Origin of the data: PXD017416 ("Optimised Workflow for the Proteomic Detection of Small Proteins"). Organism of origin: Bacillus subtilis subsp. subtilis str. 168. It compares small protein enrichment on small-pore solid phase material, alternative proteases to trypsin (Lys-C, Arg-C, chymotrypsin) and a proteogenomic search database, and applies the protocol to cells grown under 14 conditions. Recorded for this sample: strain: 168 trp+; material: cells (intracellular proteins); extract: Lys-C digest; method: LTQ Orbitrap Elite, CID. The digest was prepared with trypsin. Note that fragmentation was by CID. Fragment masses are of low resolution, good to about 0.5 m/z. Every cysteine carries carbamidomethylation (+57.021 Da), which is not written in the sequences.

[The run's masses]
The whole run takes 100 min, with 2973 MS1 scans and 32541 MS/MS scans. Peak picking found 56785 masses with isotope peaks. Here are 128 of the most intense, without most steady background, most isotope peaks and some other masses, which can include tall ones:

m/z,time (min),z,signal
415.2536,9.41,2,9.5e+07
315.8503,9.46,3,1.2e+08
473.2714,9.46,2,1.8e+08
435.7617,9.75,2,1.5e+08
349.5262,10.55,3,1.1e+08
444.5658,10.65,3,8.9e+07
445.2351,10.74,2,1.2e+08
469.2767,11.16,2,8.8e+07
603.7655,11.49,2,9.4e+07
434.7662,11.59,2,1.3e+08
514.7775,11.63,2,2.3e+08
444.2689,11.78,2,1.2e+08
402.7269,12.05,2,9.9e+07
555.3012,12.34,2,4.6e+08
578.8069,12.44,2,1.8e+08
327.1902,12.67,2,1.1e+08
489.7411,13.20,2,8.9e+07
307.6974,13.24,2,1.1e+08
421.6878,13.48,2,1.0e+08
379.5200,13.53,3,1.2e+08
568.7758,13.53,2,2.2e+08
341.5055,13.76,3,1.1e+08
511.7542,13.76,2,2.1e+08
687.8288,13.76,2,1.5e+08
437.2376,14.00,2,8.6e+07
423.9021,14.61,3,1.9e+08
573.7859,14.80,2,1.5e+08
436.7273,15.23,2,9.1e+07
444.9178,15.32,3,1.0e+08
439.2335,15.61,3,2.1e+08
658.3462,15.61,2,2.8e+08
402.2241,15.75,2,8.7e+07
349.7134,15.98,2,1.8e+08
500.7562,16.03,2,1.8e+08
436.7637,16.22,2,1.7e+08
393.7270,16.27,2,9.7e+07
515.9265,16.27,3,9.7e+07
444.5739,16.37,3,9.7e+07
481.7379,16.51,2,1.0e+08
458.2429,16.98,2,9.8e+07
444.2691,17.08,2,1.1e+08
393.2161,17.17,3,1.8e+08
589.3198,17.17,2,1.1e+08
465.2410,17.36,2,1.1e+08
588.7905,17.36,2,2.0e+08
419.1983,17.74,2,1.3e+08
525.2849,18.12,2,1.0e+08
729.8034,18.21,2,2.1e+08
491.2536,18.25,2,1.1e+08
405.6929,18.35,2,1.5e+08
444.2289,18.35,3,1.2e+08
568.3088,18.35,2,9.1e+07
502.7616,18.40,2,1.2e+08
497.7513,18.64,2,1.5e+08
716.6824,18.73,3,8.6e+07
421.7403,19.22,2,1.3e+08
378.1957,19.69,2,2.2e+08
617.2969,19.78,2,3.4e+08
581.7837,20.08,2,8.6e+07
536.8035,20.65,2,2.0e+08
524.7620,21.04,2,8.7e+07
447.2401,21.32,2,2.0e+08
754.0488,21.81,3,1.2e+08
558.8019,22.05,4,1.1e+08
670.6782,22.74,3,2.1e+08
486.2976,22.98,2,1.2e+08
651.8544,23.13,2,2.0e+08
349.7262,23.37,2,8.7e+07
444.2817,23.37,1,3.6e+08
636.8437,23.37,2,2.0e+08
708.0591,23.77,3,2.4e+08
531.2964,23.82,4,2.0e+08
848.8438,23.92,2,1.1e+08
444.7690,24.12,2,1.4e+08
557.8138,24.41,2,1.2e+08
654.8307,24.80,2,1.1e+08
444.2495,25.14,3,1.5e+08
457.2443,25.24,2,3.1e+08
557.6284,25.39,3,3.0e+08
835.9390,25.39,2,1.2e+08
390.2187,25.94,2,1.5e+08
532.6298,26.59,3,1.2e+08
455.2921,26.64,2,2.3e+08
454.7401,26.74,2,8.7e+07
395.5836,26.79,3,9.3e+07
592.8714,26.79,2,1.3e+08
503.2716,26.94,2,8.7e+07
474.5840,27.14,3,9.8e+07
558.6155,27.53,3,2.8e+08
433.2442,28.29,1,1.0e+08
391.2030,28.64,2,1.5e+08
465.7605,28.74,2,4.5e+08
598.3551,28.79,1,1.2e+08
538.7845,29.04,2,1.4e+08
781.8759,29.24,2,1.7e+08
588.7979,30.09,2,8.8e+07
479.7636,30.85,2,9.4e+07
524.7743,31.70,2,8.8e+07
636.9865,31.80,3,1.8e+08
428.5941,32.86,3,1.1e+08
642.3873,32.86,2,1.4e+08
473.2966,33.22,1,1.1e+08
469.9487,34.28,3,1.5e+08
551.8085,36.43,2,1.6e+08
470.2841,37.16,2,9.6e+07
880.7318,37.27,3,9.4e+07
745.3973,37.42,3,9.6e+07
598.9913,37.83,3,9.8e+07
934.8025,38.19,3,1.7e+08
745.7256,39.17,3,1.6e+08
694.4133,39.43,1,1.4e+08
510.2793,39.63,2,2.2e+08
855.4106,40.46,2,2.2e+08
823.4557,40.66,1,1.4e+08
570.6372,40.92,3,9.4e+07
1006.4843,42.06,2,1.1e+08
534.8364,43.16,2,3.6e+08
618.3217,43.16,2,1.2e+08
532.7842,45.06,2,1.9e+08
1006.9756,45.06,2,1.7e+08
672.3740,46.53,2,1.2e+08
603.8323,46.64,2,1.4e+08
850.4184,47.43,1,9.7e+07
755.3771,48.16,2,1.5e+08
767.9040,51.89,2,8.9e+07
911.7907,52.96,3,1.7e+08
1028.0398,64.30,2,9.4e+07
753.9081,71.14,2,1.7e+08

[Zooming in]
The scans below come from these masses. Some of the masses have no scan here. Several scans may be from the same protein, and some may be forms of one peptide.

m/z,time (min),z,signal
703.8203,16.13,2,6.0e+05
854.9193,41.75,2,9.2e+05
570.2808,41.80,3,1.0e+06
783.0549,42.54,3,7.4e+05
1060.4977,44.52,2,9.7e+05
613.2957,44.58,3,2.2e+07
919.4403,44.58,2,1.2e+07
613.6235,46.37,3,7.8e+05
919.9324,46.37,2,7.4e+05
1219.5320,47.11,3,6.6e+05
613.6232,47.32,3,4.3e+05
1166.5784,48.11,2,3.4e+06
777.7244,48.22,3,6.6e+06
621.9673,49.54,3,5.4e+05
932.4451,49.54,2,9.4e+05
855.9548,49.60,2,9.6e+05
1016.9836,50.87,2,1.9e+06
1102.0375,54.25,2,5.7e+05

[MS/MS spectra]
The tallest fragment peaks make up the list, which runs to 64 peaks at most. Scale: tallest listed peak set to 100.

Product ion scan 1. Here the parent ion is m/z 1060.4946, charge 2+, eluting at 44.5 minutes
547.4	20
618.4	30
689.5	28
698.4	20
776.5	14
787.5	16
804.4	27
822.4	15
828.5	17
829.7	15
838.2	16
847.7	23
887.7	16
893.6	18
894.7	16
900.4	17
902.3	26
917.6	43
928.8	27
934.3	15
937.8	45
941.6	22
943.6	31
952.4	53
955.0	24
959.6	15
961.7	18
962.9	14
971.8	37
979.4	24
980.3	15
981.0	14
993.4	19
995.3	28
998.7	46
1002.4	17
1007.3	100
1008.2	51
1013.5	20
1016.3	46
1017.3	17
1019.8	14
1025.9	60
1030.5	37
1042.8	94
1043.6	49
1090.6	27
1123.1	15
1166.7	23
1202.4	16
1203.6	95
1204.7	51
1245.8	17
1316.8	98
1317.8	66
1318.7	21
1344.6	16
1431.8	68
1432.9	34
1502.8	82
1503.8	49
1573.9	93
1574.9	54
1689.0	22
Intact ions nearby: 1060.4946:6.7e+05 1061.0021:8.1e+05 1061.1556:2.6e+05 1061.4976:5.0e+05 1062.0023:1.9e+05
Peptide call: TM(+15.99)EERLANEILDAANNTGAA
Confidence in the match: very strong
Source protein: Small ribosomal subunit protein uS7 (rpsG, P21469)
Annotated peaks: y6+ 547.4, y7+ 618.4, y8+ 689.5, b6+ 776.5, y9-NH3+ or b14++ 787.5, y9+ 804.4, y10+ 917.6, b8-H2O+ 943.6, y11+ 1030.5, b9+ 1090.6, b10+ 1203.6, b10+ 13C 1204.7, b11+ 1316.8, b11+ 13C 1317.8, y14+ 1344.6, b12+ 1431.8, b12+ 13C 1432.9, b13+ 1502.8, b13+ 13C 1503.8, b14+ 1573.9, b14+ 13C 1574.9

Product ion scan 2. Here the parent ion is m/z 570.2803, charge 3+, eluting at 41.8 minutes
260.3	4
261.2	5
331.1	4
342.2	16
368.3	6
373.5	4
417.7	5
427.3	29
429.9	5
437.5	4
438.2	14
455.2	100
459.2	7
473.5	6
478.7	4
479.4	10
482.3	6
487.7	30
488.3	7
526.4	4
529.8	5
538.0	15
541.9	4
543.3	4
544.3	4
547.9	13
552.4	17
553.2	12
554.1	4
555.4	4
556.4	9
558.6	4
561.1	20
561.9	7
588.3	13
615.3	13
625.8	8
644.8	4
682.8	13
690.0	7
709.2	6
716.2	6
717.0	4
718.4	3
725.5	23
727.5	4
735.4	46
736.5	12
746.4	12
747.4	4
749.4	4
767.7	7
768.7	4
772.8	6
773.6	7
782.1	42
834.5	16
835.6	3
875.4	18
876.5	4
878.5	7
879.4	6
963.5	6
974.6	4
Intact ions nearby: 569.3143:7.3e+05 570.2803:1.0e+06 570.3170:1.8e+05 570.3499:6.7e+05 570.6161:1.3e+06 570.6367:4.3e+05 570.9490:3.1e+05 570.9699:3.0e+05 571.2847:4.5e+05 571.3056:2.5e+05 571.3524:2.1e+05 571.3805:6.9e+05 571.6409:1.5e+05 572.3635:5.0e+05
Peptide call: RTGNDAMEVFEQALK
Confidence in the match: very strong
Source protein: Small ribosomal subunit protein uS7 (rpsG, P21469)
Annotated peaks: y2+ 260.3, y7++ 417.7, b8++ 438.2, y8++ 482.3, b9++ 487.7, y9++ 547.9, b10-H2O++ 552.4, b10++ 561.1, y5+ 588.3, b6+ 615.3, b11++ 625.8, b13++ 725.5, y6+ 735.4, y6+ 13C 736.5, b7+ 746.4, b7+ 13C 747.4, b14++ 782.1, y7+ 834.5, y7+ 13C 835.6, b8+ 875.4, b8+ 13C 876.5, y8+ 963.5, b9+ 974.6

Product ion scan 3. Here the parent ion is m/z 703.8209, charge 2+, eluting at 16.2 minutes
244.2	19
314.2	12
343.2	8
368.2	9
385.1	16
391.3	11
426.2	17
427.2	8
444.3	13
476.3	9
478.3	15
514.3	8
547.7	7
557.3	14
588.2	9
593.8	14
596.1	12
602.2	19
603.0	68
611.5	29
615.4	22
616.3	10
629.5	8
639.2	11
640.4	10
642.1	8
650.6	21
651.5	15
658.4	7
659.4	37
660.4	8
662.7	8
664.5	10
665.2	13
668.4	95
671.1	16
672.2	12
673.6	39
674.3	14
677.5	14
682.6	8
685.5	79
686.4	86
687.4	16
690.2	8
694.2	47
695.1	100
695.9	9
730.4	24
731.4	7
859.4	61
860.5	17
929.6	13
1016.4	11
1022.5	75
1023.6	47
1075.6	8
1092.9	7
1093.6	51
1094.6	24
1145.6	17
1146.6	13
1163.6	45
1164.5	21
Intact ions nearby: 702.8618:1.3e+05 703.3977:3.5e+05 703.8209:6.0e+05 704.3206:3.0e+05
Peptide call: ANQAYEDHSFPK
Confidence in the match: very strong
Source protein: UPF0346 protein YozE (yozE, O31864)
Annotated peaks: y2+ 244.2, b3+ 314.2, b4-NH3+ 368.2, b4+ 385.1, y3+ 391.3, y4+ 478.3, y10++ 611.5, y5+ 615.4, y5+ 13C 616.3, b6-H2O+ or y11-H2O++ 659.4, y11++ 668.4, p-H2O++ 695.1, y6+ 730.4, y6+ 13C 731.4, y7+ 859.4, y7+ 13C 860.5, b8+ 929.6, b9+ 1016.4, y8+ 1022.5, y8+ 13C 1023.6, y9-H2O+ 1075.6, y9+ 1093.6, y9+ 13C 1094.6, b10-H2O+ 1145.6, b10-H2O+ 13C 1146.6, b10+ 1163.6, b10+ 13C 1164.5

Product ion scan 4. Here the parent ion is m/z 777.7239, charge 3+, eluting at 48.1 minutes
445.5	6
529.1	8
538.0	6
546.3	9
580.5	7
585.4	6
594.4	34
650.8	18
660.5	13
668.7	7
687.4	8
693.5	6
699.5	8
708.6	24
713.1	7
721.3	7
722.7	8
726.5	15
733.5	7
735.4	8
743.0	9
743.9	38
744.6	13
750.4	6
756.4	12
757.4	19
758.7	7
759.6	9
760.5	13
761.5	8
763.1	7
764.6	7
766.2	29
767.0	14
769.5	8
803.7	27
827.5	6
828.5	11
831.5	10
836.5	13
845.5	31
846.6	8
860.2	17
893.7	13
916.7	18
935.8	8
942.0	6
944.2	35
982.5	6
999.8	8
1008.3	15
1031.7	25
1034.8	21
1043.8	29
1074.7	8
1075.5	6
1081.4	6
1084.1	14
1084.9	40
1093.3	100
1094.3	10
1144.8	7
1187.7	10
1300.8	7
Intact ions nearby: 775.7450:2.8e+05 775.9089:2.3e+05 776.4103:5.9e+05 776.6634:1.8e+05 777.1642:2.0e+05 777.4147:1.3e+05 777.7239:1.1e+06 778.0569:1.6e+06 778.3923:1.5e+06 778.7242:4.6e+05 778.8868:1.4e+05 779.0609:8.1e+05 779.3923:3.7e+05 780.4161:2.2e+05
Peptide call: TMEERLANEILDAANNTGAAVK
Confidence in the match: very strong
Source protein: Small ribosomal subunit protein uS7 (rpsG, P21469)
Annotated peaks: y5+ 445.5, b9++ 538.0, y6+ 546.3, b10++ 594.4, y7+ 660.5, b12-H2O++ 699.5, b12++ 708.6, b13++ 743.9, y8-NH3+ 757.4, b6+ 760.5, b6+ 13C 761.5, y9-NH3+ 828.5, b7+ 831.5, b15++ 836.5, y9+ 845.5, y9+ 13C 846.6, b16++ 893.7, y10+ 916.7, b17++ 944.2, b19++ 1008.3, y11+ 1031.7, b20-H2O++ 1034.8, b20++ 1043.8, b9+ 1074.7, b9+ 13C 1075.5, b21++ 1093.3, y12+ 1144.8, b10+ 1187.7, b11+ 1300.8

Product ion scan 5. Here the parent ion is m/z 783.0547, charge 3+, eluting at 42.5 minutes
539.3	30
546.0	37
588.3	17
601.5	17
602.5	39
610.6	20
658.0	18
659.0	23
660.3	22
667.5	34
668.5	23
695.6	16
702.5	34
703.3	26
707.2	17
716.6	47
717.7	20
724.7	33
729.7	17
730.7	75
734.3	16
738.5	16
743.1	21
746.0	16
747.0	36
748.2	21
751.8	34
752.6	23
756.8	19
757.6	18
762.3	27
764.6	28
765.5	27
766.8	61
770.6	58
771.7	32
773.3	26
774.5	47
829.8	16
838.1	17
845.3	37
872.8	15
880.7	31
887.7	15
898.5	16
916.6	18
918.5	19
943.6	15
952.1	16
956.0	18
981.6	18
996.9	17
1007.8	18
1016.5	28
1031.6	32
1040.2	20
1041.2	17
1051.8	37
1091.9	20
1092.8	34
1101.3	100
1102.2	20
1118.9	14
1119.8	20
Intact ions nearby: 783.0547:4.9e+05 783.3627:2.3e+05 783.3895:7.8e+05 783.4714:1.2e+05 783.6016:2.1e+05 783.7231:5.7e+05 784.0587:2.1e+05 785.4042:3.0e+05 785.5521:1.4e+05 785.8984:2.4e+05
Against scan 4, the neutral mass is about 15.99 Da heavier. Shared peaks include scan 4's y7+, y9+, y10+ and y11+. Moved by the same mass, divided by the ion's charge: that scan's b10++ to 602.5, b12++ to 716.6, b13++ to 751.8, b17++ to 952.1, b20++ to 1051.8.
Peptide call: TM(+15.99)EERLANEILDAANNTGAAVK
Confidence in the match: very strong
Source protein: Small ribosomal subunit protein uS7 (rpsG, P21469)
Annotated peaks: b9++ or y6+ 546.0, b10++ 602.5, b11++ 659.0, y7+ 660.3, b12++ 716.6, b13++ 751.8, y8+ 774.5, y9+ 845.3, y10+ 916.6, b17++ 952.1, y11+ 1031.6, b20++ 1051.8, b21++ 1101.3

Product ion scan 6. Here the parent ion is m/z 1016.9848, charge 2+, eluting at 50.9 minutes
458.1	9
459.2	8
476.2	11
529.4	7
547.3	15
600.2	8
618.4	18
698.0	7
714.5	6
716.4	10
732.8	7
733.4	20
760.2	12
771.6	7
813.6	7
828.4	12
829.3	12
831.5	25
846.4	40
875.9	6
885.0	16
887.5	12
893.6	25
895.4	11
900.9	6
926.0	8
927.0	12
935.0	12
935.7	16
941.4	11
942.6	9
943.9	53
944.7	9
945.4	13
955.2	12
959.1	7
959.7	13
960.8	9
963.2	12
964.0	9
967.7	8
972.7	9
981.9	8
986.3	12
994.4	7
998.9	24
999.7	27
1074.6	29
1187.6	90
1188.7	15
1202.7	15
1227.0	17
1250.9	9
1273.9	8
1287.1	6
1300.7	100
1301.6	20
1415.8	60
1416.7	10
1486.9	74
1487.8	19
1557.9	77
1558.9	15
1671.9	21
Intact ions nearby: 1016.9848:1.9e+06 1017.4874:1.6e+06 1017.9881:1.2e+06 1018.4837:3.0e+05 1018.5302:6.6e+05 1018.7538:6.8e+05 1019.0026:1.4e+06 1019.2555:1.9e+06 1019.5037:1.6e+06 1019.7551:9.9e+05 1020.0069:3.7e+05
Compared with scan 4, this peptide measures about 298.19 Da lighter. Recurring here: that scan's b7+, b9+, b10+, b11+, b16++ and b17++. Shifted by that mass: that scan's y9+ to 547.3 (y6+ here), y10+ to 618.4 (y7+ here), y11+ to 733.4 (y8+ here), y12+ to 846.4 (y9+ here).
Peptide call: TMEERLANEILDAANNTGA
Confidence in the match: very strong
Source protein: Small ribosomal subunit protein uS7 (rpsG, P21469)
Annotated peaks: y5+ 476.2, y6-H2O+ 529.4, y6+ 547.3, y7-H2O+ 600.2, y7+ 618.4, y8-NH3+ 716.4, y8+ 733.4, b7-H2O+ 813.6, y9-H2O+ 828.4, b7+ 831.5, y9+ 846.4, b16++ 893.6, y17++ 900.9, b17++ 943.9, b8+ 945.4, y10+ 959.7, y10+ 13C 960.8, b18++ 972.7, b9+ 1074.6, b10+ 1187.6, b10+ 13C 1188.7, y12+ 1202.7, b11+ 1300.7, b11+ 13C 1301.6, b12+ 1415.8, b12+ 13C 1416.7, b13+ 1486.9, b13+ 13C 1487.8, b14+ 1557.9, b14+ 13C 1558.9, y16+ or b15+ 1671.9

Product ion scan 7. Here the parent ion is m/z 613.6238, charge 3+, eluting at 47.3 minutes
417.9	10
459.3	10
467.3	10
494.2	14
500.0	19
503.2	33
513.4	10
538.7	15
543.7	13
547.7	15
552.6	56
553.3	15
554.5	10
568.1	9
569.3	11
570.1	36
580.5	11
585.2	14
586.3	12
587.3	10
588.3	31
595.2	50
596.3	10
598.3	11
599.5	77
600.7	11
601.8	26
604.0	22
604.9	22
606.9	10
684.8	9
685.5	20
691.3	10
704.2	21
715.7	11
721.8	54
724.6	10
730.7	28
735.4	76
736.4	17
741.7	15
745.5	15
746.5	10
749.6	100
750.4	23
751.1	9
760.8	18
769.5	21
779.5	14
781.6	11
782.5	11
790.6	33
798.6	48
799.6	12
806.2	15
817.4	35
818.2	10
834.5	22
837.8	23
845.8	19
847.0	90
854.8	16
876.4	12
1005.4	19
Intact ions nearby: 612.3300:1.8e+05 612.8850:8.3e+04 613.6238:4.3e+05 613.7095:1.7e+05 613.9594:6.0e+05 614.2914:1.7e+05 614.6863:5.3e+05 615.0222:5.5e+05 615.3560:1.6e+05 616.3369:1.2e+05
Against scan 2, this peptide measures about 130.03 Da heavier. Recurring here: scan 2's y5+, y6+, y7+ and y9++. Shifted by that mass, divided by the ion's charge: that scan's b7+ to 876.4 (b8+ here), b8+ to 1005.4 (b9+ here), b8++ to 503.2 (b9++ here), b9++ to 552.6 (b10++ here), b13++ to 790.6 (b14++ here).
Peptide call: ERTGN(+0.98)DAMEVFEQALK
Confidence in the match: moderate
Not ruled out: ER(+0.98)TGNDAMEVFEQALK [very weak]
The doubt is over which residue is modified.
Source protein: Small ribosomal subunit protein uS7 (rpsG, P21469)
Annotated peaks (top candidate): y4+ 459.3, b9++ 503.2, y9++ 547.7, b10++ 552.6, y5+ 588.3, y6+ 735.4, y6+ 13C 736.4, b14++ 790.6, y7+ 834.5, b15++ 847.0, b8+ 876.4, b9+ 1005.4

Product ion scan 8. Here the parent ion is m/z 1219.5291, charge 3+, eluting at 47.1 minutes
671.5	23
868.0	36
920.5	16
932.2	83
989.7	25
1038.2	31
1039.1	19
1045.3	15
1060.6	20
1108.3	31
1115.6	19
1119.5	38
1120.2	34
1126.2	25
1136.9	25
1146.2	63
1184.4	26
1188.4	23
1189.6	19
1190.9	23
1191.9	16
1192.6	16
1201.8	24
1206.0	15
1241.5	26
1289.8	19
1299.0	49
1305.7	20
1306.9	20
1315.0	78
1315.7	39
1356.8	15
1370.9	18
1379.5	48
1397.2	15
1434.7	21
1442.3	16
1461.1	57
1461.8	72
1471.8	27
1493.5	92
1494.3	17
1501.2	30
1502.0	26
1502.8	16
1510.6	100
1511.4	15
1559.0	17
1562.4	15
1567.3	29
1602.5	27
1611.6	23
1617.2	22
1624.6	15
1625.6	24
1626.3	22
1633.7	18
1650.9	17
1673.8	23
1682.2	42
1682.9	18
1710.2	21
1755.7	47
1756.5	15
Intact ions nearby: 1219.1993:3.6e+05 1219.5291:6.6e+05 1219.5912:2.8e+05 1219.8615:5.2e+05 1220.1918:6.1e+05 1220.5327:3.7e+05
Peptide call: GYDTSIVYEFN(+0.98)EYPDARSGRCDNCDYTLFK
Confidence in the match: moderate
Source protein: Uncharacterized protein YjzI (yjzI, C0H3Z3), if the peptide is right
Annotated peaks: y5+ 671.5, y15++ 932.2, y16++ 989.7, y17++ 1038.2, y25+++ 1045.3, y8+ 1060.6, y18++ 1119.5, y28+++ 1146.2, y19++ 1184.4, y20++ or b21++ 1241.5, b22++ 1299.0, y21++ 1315.0, y22++ 1379.5, y23++ 1461.1, b25++ 1493.5, y24++ 1510.6, y25++ 1567.3, b27++ 1625.6, b28++ 1682.2, b29++ 1755.7

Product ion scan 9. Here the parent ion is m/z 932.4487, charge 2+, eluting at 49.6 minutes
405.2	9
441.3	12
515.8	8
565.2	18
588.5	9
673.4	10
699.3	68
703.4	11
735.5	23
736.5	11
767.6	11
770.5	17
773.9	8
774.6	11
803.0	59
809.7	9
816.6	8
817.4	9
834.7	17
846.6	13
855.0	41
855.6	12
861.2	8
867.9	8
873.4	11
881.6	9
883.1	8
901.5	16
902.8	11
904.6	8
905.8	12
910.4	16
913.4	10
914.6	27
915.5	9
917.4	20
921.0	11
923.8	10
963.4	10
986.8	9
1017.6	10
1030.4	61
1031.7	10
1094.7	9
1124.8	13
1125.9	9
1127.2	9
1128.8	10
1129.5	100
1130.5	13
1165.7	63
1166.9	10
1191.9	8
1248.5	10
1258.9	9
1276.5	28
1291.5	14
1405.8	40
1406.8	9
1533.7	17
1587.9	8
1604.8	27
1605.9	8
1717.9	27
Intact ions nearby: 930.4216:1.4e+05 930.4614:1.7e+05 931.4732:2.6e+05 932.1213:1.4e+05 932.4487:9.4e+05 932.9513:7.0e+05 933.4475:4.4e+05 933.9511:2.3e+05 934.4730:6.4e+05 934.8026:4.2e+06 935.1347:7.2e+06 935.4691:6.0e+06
Against scan 2, the neutral mass is about 155.06 Da heavier. The peaks in common include scan 2's y5+, y6+, y7+ and y8+. Shifted by that mass, divided by the ion's charge: that scan's b6+ to 770.5 (b7+ here), b7+ to 901.5 (b8+ here), b8+ to 1030.4 (b9+ here), b9+ to 1129.5 (b10+ here), b13++ to 803.0 (b14++ here).
Peptide call: (+26.02)-ERTGNDAMEVFEQALK
Confidence in the match: moderate
Source protein: Small ribosomal subunit protein uS7 (rpsG, P21469), if the peptide is right
Annotated peaks: y4-H2O+ 441.3, y5+ 588.5, b6+ 699.3, y6+ 735.5, y6+ 13C 736.5, b7+ 770.5, b14++ 803.0, y7-H2O+ 816.6, y7+ 834.7, y15++ 855.0, b8+ 901.5, p-H2O++ 923.8, y8+ 963.4, b9+ 1030.4, y9+ 1094.7, b10+ 1129.5, b10+ 13C 1130.5, y10+ 1165.7, y10+ 13C 1166.9, b11+ 1276.5, b12+ 1405.8, b12+ 13C 1406.8, b13+ 1533.7, b14-NH3+ 1587.9, b14+ 1604.8, b14+ 13C 1605.9, b15+ 1717.9

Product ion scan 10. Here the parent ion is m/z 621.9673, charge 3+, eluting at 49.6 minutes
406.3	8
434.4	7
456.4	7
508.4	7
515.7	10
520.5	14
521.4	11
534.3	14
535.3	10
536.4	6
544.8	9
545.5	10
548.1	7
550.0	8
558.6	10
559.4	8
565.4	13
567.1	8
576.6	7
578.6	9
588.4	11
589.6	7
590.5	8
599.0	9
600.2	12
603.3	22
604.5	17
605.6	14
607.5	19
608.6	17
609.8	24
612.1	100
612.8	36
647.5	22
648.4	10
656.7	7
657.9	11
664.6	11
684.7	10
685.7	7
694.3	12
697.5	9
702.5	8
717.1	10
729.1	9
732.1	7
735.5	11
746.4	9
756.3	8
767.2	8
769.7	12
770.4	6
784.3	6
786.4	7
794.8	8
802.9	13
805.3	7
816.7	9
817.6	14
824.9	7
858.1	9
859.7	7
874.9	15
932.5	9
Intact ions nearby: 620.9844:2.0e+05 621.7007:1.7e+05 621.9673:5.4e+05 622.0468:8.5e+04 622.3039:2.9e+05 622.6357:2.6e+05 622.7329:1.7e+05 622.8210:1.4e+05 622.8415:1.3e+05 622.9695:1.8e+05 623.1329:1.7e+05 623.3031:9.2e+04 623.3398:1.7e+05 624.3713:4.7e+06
Peptide call: (+26.02)-ERTGNDAMEVFEQALK
Confidence in the match: very weak
Source protein: Small ribosomal subunit protein uS7 (rpsG, P21469), if the peptide is right
Annotated peaks: b9++ 515.7, y9++ 548.1, b10++ 565.4, y5+ 588.4, y6+ 735.5, b7+ 770.4, b14++ 802.9, b15++ 859.7

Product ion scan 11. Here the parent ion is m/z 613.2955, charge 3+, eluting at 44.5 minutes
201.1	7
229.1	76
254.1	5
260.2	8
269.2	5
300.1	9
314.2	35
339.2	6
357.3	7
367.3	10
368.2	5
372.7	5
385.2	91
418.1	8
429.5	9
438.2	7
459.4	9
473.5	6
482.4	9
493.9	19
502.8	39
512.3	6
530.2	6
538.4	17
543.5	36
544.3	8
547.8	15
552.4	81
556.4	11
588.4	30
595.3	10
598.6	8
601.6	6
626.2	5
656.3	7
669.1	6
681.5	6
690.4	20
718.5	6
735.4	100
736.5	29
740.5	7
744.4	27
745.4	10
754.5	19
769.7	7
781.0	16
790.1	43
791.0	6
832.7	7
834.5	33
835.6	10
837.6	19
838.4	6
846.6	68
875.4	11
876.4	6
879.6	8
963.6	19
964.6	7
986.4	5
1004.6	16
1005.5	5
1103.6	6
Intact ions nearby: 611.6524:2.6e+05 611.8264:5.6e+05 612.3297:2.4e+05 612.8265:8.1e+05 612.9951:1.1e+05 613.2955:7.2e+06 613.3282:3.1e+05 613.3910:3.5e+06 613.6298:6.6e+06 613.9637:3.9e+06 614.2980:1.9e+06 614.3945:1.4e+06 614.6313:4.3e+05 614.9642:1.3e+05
Against scan 2, this peptide measures about 129.05 Da heavier. Shared peaks include scan 2's y2+, y5+, y6+, y7+, y8+, y8++ and y9++. Moved by the same mass, divided by the ion's charge: scan 2's b6+ to 744.4 (b7+ here), b7+ to 875.4 (b8+ here), b8+ to 1004.6 (b9+ here), b8++ to 502.8 (b9++ here), b9+ to 1103.6 (b10+ here).
Peptide call: ERTGNDAMEVFEQALK
Confidence in the match: very strong
Source protein: Small ribosomal subunit protein uS7 (rpsG, P21469)
Annotated peaks: y2+ 260.2, b2-NH3+ 269.2, y3-NH3+ 314.2, b7++ 372.7, b8++ 438.2, y4+ 459.4, y8++ 482.4, b9-H2O++ 493.9, b9++ 502.8, b10-H2O++ 543.5, y9++ 547.8, b10++ 552.4, y5+ 588.4, b6-NH3+ 656.3, b12++ 690.4, y6+ 735.4, y6+ 13C 736.5, b7+ 744.4, b7+ 13C 745.4, b13++ 754.5, b14-H2O++ 781.0, b14++ 790.1, y7+ 834.5, y7+ 13C 835.6, b15-H2O++ 837.6, b15++ 846.6, b8+ 875.4, b8+ 13C 876.4, y8+ 963.6, y8+ 13C 964.6, b9-H2O+ 986.4, b9+ 1004.6, b9+ 13C 1005.5, b10+ 1103.6

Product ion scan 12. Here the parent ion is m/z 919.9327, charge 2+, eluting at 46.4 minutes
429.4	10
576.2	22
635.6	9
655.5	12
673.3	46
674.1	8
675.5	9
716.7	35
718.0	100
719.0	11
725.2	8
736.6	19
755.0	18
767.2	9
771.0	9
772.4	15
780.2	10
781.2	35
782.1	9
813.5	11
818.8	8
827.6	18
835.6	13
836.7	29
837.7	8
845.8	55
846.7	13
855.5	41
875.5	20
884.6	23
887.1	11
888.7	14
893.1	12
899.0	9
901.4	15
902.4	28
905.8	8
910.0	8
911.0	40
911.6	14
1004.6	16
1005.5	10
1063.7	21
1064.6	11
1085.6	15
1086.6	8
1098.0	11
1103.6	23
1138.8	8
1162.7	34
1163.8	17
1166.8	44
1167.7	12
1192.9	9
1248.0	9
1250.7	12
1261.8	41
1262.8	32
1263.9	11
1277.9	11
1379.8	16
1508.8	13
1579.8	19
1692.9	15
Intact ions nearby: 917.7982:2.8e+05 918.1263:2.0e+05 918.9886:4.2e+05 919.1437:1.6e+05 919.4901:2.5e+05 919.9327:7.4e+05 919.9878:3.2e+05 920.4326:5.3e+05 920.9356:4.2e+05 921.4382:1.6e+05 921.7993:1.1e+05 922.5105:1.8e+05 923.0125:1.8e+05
Relative to scan 11, the neutral mass is about 0.99 Da heavier. The peaks in common include scan 11's b8+, b9+ and b10+.
Peptide call: ERTGNDAMEVFEQ(+0.98)ALK
Confidence in the match: very strong
Source protein: Small ribosomal subunit protein uS7 (rpsG, P21469)
Annotated peaks: b6-H2O+ 655.5, b6+ 673.3, b6+ 13C 674.1, y13-H2O++ 718.0, y6+ 736.6, b13++ 755.0, y7+ 835.6, y15++ 855.5, b8+ 875.5, p-H2O++ 911.0, b9+ 1004.6, b9+ 13C 1005.5, b10-H2O+ 1085.6, b10+ 1103.6, y10+ 1166.8, y10+ 13C 1167.7, b11+ 1250.7, b12+ 1379.8, b13+ 1508.8, b14+ 1579.8, b15+ 1692.9

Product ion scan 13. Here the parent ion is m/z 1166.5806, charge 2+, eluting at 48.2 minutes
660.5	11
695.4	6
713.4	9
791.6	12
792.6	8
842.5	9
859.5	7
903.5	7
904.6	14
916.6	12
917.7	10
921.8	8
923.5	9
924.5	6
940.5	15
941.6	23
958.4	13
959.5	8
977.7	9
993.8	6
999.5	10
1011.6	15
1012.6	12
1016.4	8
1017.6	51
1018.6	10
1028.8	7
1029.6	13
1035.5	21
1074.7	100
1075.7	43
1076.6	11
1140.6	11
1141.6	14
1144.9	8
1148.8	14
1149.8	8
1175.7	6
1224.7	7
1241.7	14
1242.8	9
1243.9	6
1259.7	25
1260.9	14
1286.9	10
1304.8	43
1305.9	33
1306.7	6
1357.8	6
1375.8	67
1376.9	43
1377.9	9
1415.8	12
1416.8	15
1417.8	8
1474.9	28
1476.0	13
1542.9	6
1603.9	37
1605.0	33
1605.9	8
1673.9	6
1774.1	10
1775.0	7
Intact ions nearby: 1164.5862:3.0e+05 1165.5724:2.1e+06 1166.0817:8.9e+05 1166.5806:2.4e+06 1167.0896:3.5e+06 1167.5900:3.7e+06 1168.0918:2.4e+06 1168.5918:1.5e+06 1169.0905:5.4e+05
Peptide call: unknown

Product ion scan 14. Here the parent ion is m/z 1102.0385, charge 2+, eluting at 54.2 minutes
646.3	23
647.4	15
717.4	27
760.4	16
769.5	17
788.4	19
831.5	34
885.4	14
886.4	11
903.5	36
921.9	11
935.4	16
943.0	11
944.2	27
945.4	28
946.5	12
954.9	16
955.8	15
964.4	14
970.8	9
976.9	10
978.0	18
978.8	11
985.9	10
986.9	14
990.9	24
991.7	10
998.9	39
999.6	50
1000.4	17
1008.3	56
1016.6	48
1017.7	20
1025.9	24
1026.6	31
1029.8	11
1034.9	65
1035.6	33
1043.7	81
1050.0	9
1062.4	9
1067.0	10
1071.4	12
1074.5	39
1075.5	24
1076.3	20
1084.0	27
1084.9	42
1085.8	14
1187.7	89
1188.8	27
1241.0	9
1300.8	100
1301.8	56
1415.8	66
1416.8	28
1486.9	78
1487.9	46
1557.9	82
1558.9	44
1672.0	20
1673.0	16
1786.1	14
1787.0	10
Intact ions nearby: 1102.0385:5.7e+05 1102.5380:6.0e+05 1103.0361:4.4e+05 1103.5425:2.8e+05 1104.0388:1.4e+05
Compared with scan 4, this peptide measures about 128.09 Da lighter. Shared peaks include that scan's b6+, b7+, b9+, b10+, b11+, b17++, b19++ and b20++. Moved by the same mass: scan 4's y9+ to 717.4 (y8+ here), y10+ to 788.4 (y9+ here), y11+ to 903.5 (y10+ here), y12+ to 1016.6 (y11+ here).
Peptide call: TMEERLANEILDAANNTGAAV
Confidence in the match: very strong
Source protein: Small ribosomal subunit protein uS7 (rpsG, P21469)
Annotated peaks: y7+ 646.3, b5+ 647.4, y8+ 717.4, b6+ 760.4, y9+ 788.4, b7+ 831.5, y10+ 903.5, b17++ 944.2, b8+ 945.4, b8+ 13C 946.5, b19++ 1008.3, y11+ 1016.6, y11+ 13C 1017.7, b20++ 1043.7, b9+ 1074.5, b9+ 13C 1075.5, b10+ 1187.7, b10+ 13C 1188.8, b11+ 1300.8, b11+ 13C 1301.8, b12+ 1415.8, b12+ 13C 1416.8, b13+ 1486.9, b13+ 13C 1487.9, b14+ 1557.9, b14+ 13C 1558.9, b15+ 1672.0, b15+ 13C 1673.0

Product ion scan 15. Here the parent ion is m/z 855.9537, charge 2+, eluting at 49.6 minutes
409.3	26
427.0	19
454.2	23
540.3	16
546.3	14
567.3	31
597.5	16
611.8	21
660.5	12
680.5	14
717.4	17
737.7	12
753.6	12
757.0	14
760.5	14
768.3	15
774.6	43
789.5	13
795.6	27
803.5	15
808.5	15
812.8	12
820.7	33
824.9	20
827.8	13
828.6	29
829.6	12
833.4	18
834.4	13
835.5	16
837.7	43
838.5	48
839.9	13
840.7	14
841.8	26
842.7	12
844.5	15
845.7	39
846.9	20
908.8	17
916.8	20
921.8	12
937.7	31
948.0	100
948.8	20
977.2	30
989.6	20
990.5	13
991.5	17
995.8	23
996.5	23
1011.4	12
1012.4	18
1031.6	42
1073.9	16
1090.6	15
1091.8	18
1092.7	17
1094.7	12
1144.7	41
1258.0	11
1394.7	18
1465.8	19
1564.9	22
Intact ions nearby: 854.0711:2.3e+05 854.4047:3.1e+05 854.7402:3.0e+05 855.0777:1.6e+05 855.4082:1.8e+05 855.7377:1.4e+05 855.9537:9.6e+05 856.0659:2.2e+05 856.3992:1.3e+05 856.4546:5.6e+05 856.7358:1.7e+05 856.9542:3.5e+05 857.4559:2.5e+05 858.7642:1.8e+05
Compared with scan 4, the neutral mass is about 620.26 Da lighter. Recurring here: that scan's y6+, y7+, y9+, y10+, y11+ and y12+. Moved by the same mass: scan 4's b9+ to 454.2 (b4+ here), b10+ to 567.3 (b5+ here), b11+ to 680.5 (b6+ here).
Peptide call: (+26.02)-LANEILDAANNTGAAVK
Confidence in the match: strong
Source protein: Small ribosomal subunit protein uS7 (rpsG, P21469)
Annotated peaks: b4+ 454.2, y6+ 546.3, b5+ 567.3, y7+ 660.5, b6+ 680.5, y8+ 774.6, b7+ 795.6, y9-NH3+ 828.6, y9-NH3+ 13C 829.6, y9+ 845.7, y9+ 13C 846.9, y10+ 916.8, b9+ 937.7, y11+ 1031.6, y12+ 1144.7, y13+ 1258.0, b14+ 1394.7, b15+ 1465.8, b16+ 1564.9

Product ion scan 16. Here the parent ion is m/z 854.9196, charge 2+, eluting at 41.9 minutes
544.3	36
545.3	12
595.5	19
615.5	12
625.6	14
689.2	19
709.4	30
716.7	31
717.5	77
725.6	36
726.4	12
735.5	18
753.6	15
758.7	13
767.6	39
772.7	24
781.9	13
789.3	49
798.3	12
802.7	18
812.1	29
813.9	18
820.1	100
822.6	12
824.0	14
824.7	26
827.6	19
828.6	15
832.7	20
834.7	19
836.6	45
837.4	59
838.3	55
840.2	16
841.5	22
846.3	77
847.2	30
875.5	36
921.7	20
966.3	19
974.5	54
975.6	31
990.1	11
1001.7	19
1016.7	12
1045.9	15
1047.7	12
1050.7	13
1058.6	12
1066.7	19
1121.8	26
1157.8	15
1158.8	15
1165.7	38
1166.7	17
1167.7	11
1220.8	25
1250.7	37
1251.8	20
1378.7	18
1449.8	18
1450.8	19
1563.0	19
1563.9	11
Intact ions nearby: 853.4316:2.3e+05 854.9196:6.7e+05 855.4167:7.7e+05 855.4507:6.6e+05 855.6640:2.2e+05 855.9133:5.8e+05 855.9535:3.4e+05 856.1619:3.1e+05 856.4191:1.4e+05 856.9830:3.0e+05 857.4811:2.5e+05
Same neutral mass as scan 2, at another charge and at about the same time. Shared peaks include scan 2's b6+, b8+, b9+, b13++, y6+ and y7+.
Peptide call: RTGNDAMEVFEQALK
Confidence in the match: very strong
Source protein: Small ribosomal subunit protein uS7 (rpsG, P21469)
Annotated peaks: b5+ 544.3, b5+ 13C 545.3, b6+ 615.5, y6-H2O+ or y13-H2O++ 717.5, b13++ 725.6, y6+ 735.5, y7+ 834.7, p-H2O++ 846.3, b8+ 875.5, b9+ 974.5, b9+ 13C 975.6, y10+ 1165.7, y10+ 13C 1166.7, b11+ 1250.7, b11+ 13C 1251.8, b12+ 1378.7, b13+ 1449.8, b13+ 13C 1450.8, b14+ 1563.0, b14+ 13C 1563.9

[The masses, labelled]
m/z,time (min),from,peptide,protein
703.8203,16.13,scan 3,ANQAYEDHSFPK,yozE
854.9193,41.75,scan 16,RTGNDAMEVFEQALK,rpsG
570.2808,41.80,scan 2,RTGNDAMEVFEQALK,rpsG
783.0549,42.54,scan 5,TM(+15.99)EERLANEILDAANNTGAAVK,rpsG
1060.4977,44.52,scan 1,TM(+15.99)EERLANEILDAANNTGAA,rpsG
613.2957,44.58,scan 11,ERTGNDAMEVFEQALK,rpsG
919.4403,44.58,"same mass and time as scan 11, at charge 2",ERTGNDAMEVFEQALK,rpsG
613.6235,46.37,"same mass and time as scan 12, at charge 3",ERTGNDAMEVFEQ(+0.98)ALK,rpsG
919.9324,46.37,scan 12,ERTGNDAMEVFEQ(+0.98)ALK,rpsG
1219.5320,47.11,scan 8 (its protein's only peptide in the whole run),GYDTSIVYEFN(+0.98)EYPDARSGRCDNCDYTLFK (uncertain),"yjzI, if the peptide is right (rests on one peptide)"
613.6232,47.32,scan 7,ERTGN(+0.98)DAMEVFEQALK (site uncertain),rpsG
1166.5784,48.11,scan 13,unknown,-
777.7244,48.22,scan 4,TMEERLANEILDAANNTGAAVK,rpsG
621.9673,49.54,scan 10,(+26.02)-ERTGNDAMEVFEQALK (only a guess),"rpsG, if the peptide is right"
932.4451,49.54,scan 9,(+26.02)-ERTGNDAMEVFEQALK (uncertain),"rpsG, if the peptide is right"
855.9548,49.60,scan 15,(+26.02)-LANEILDAANNTGAAVK,rpsG
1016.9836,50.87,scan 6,TMEERLANEILDAANNTGA,rpsG
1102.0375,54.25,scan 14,TMEERLANEILDAANNTGAAV,rpsG

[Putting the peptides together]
- Scans 1, 2, 4, 5, 6, 7, 11, 12, 14, 15 and 16: 7 peptides of Small ribosomal subunit protein uS7 (rpsG, P21469). These scans cover residues 52-67 and 115-136 of its 156 residues. Scans 9 and 10 may belong here too.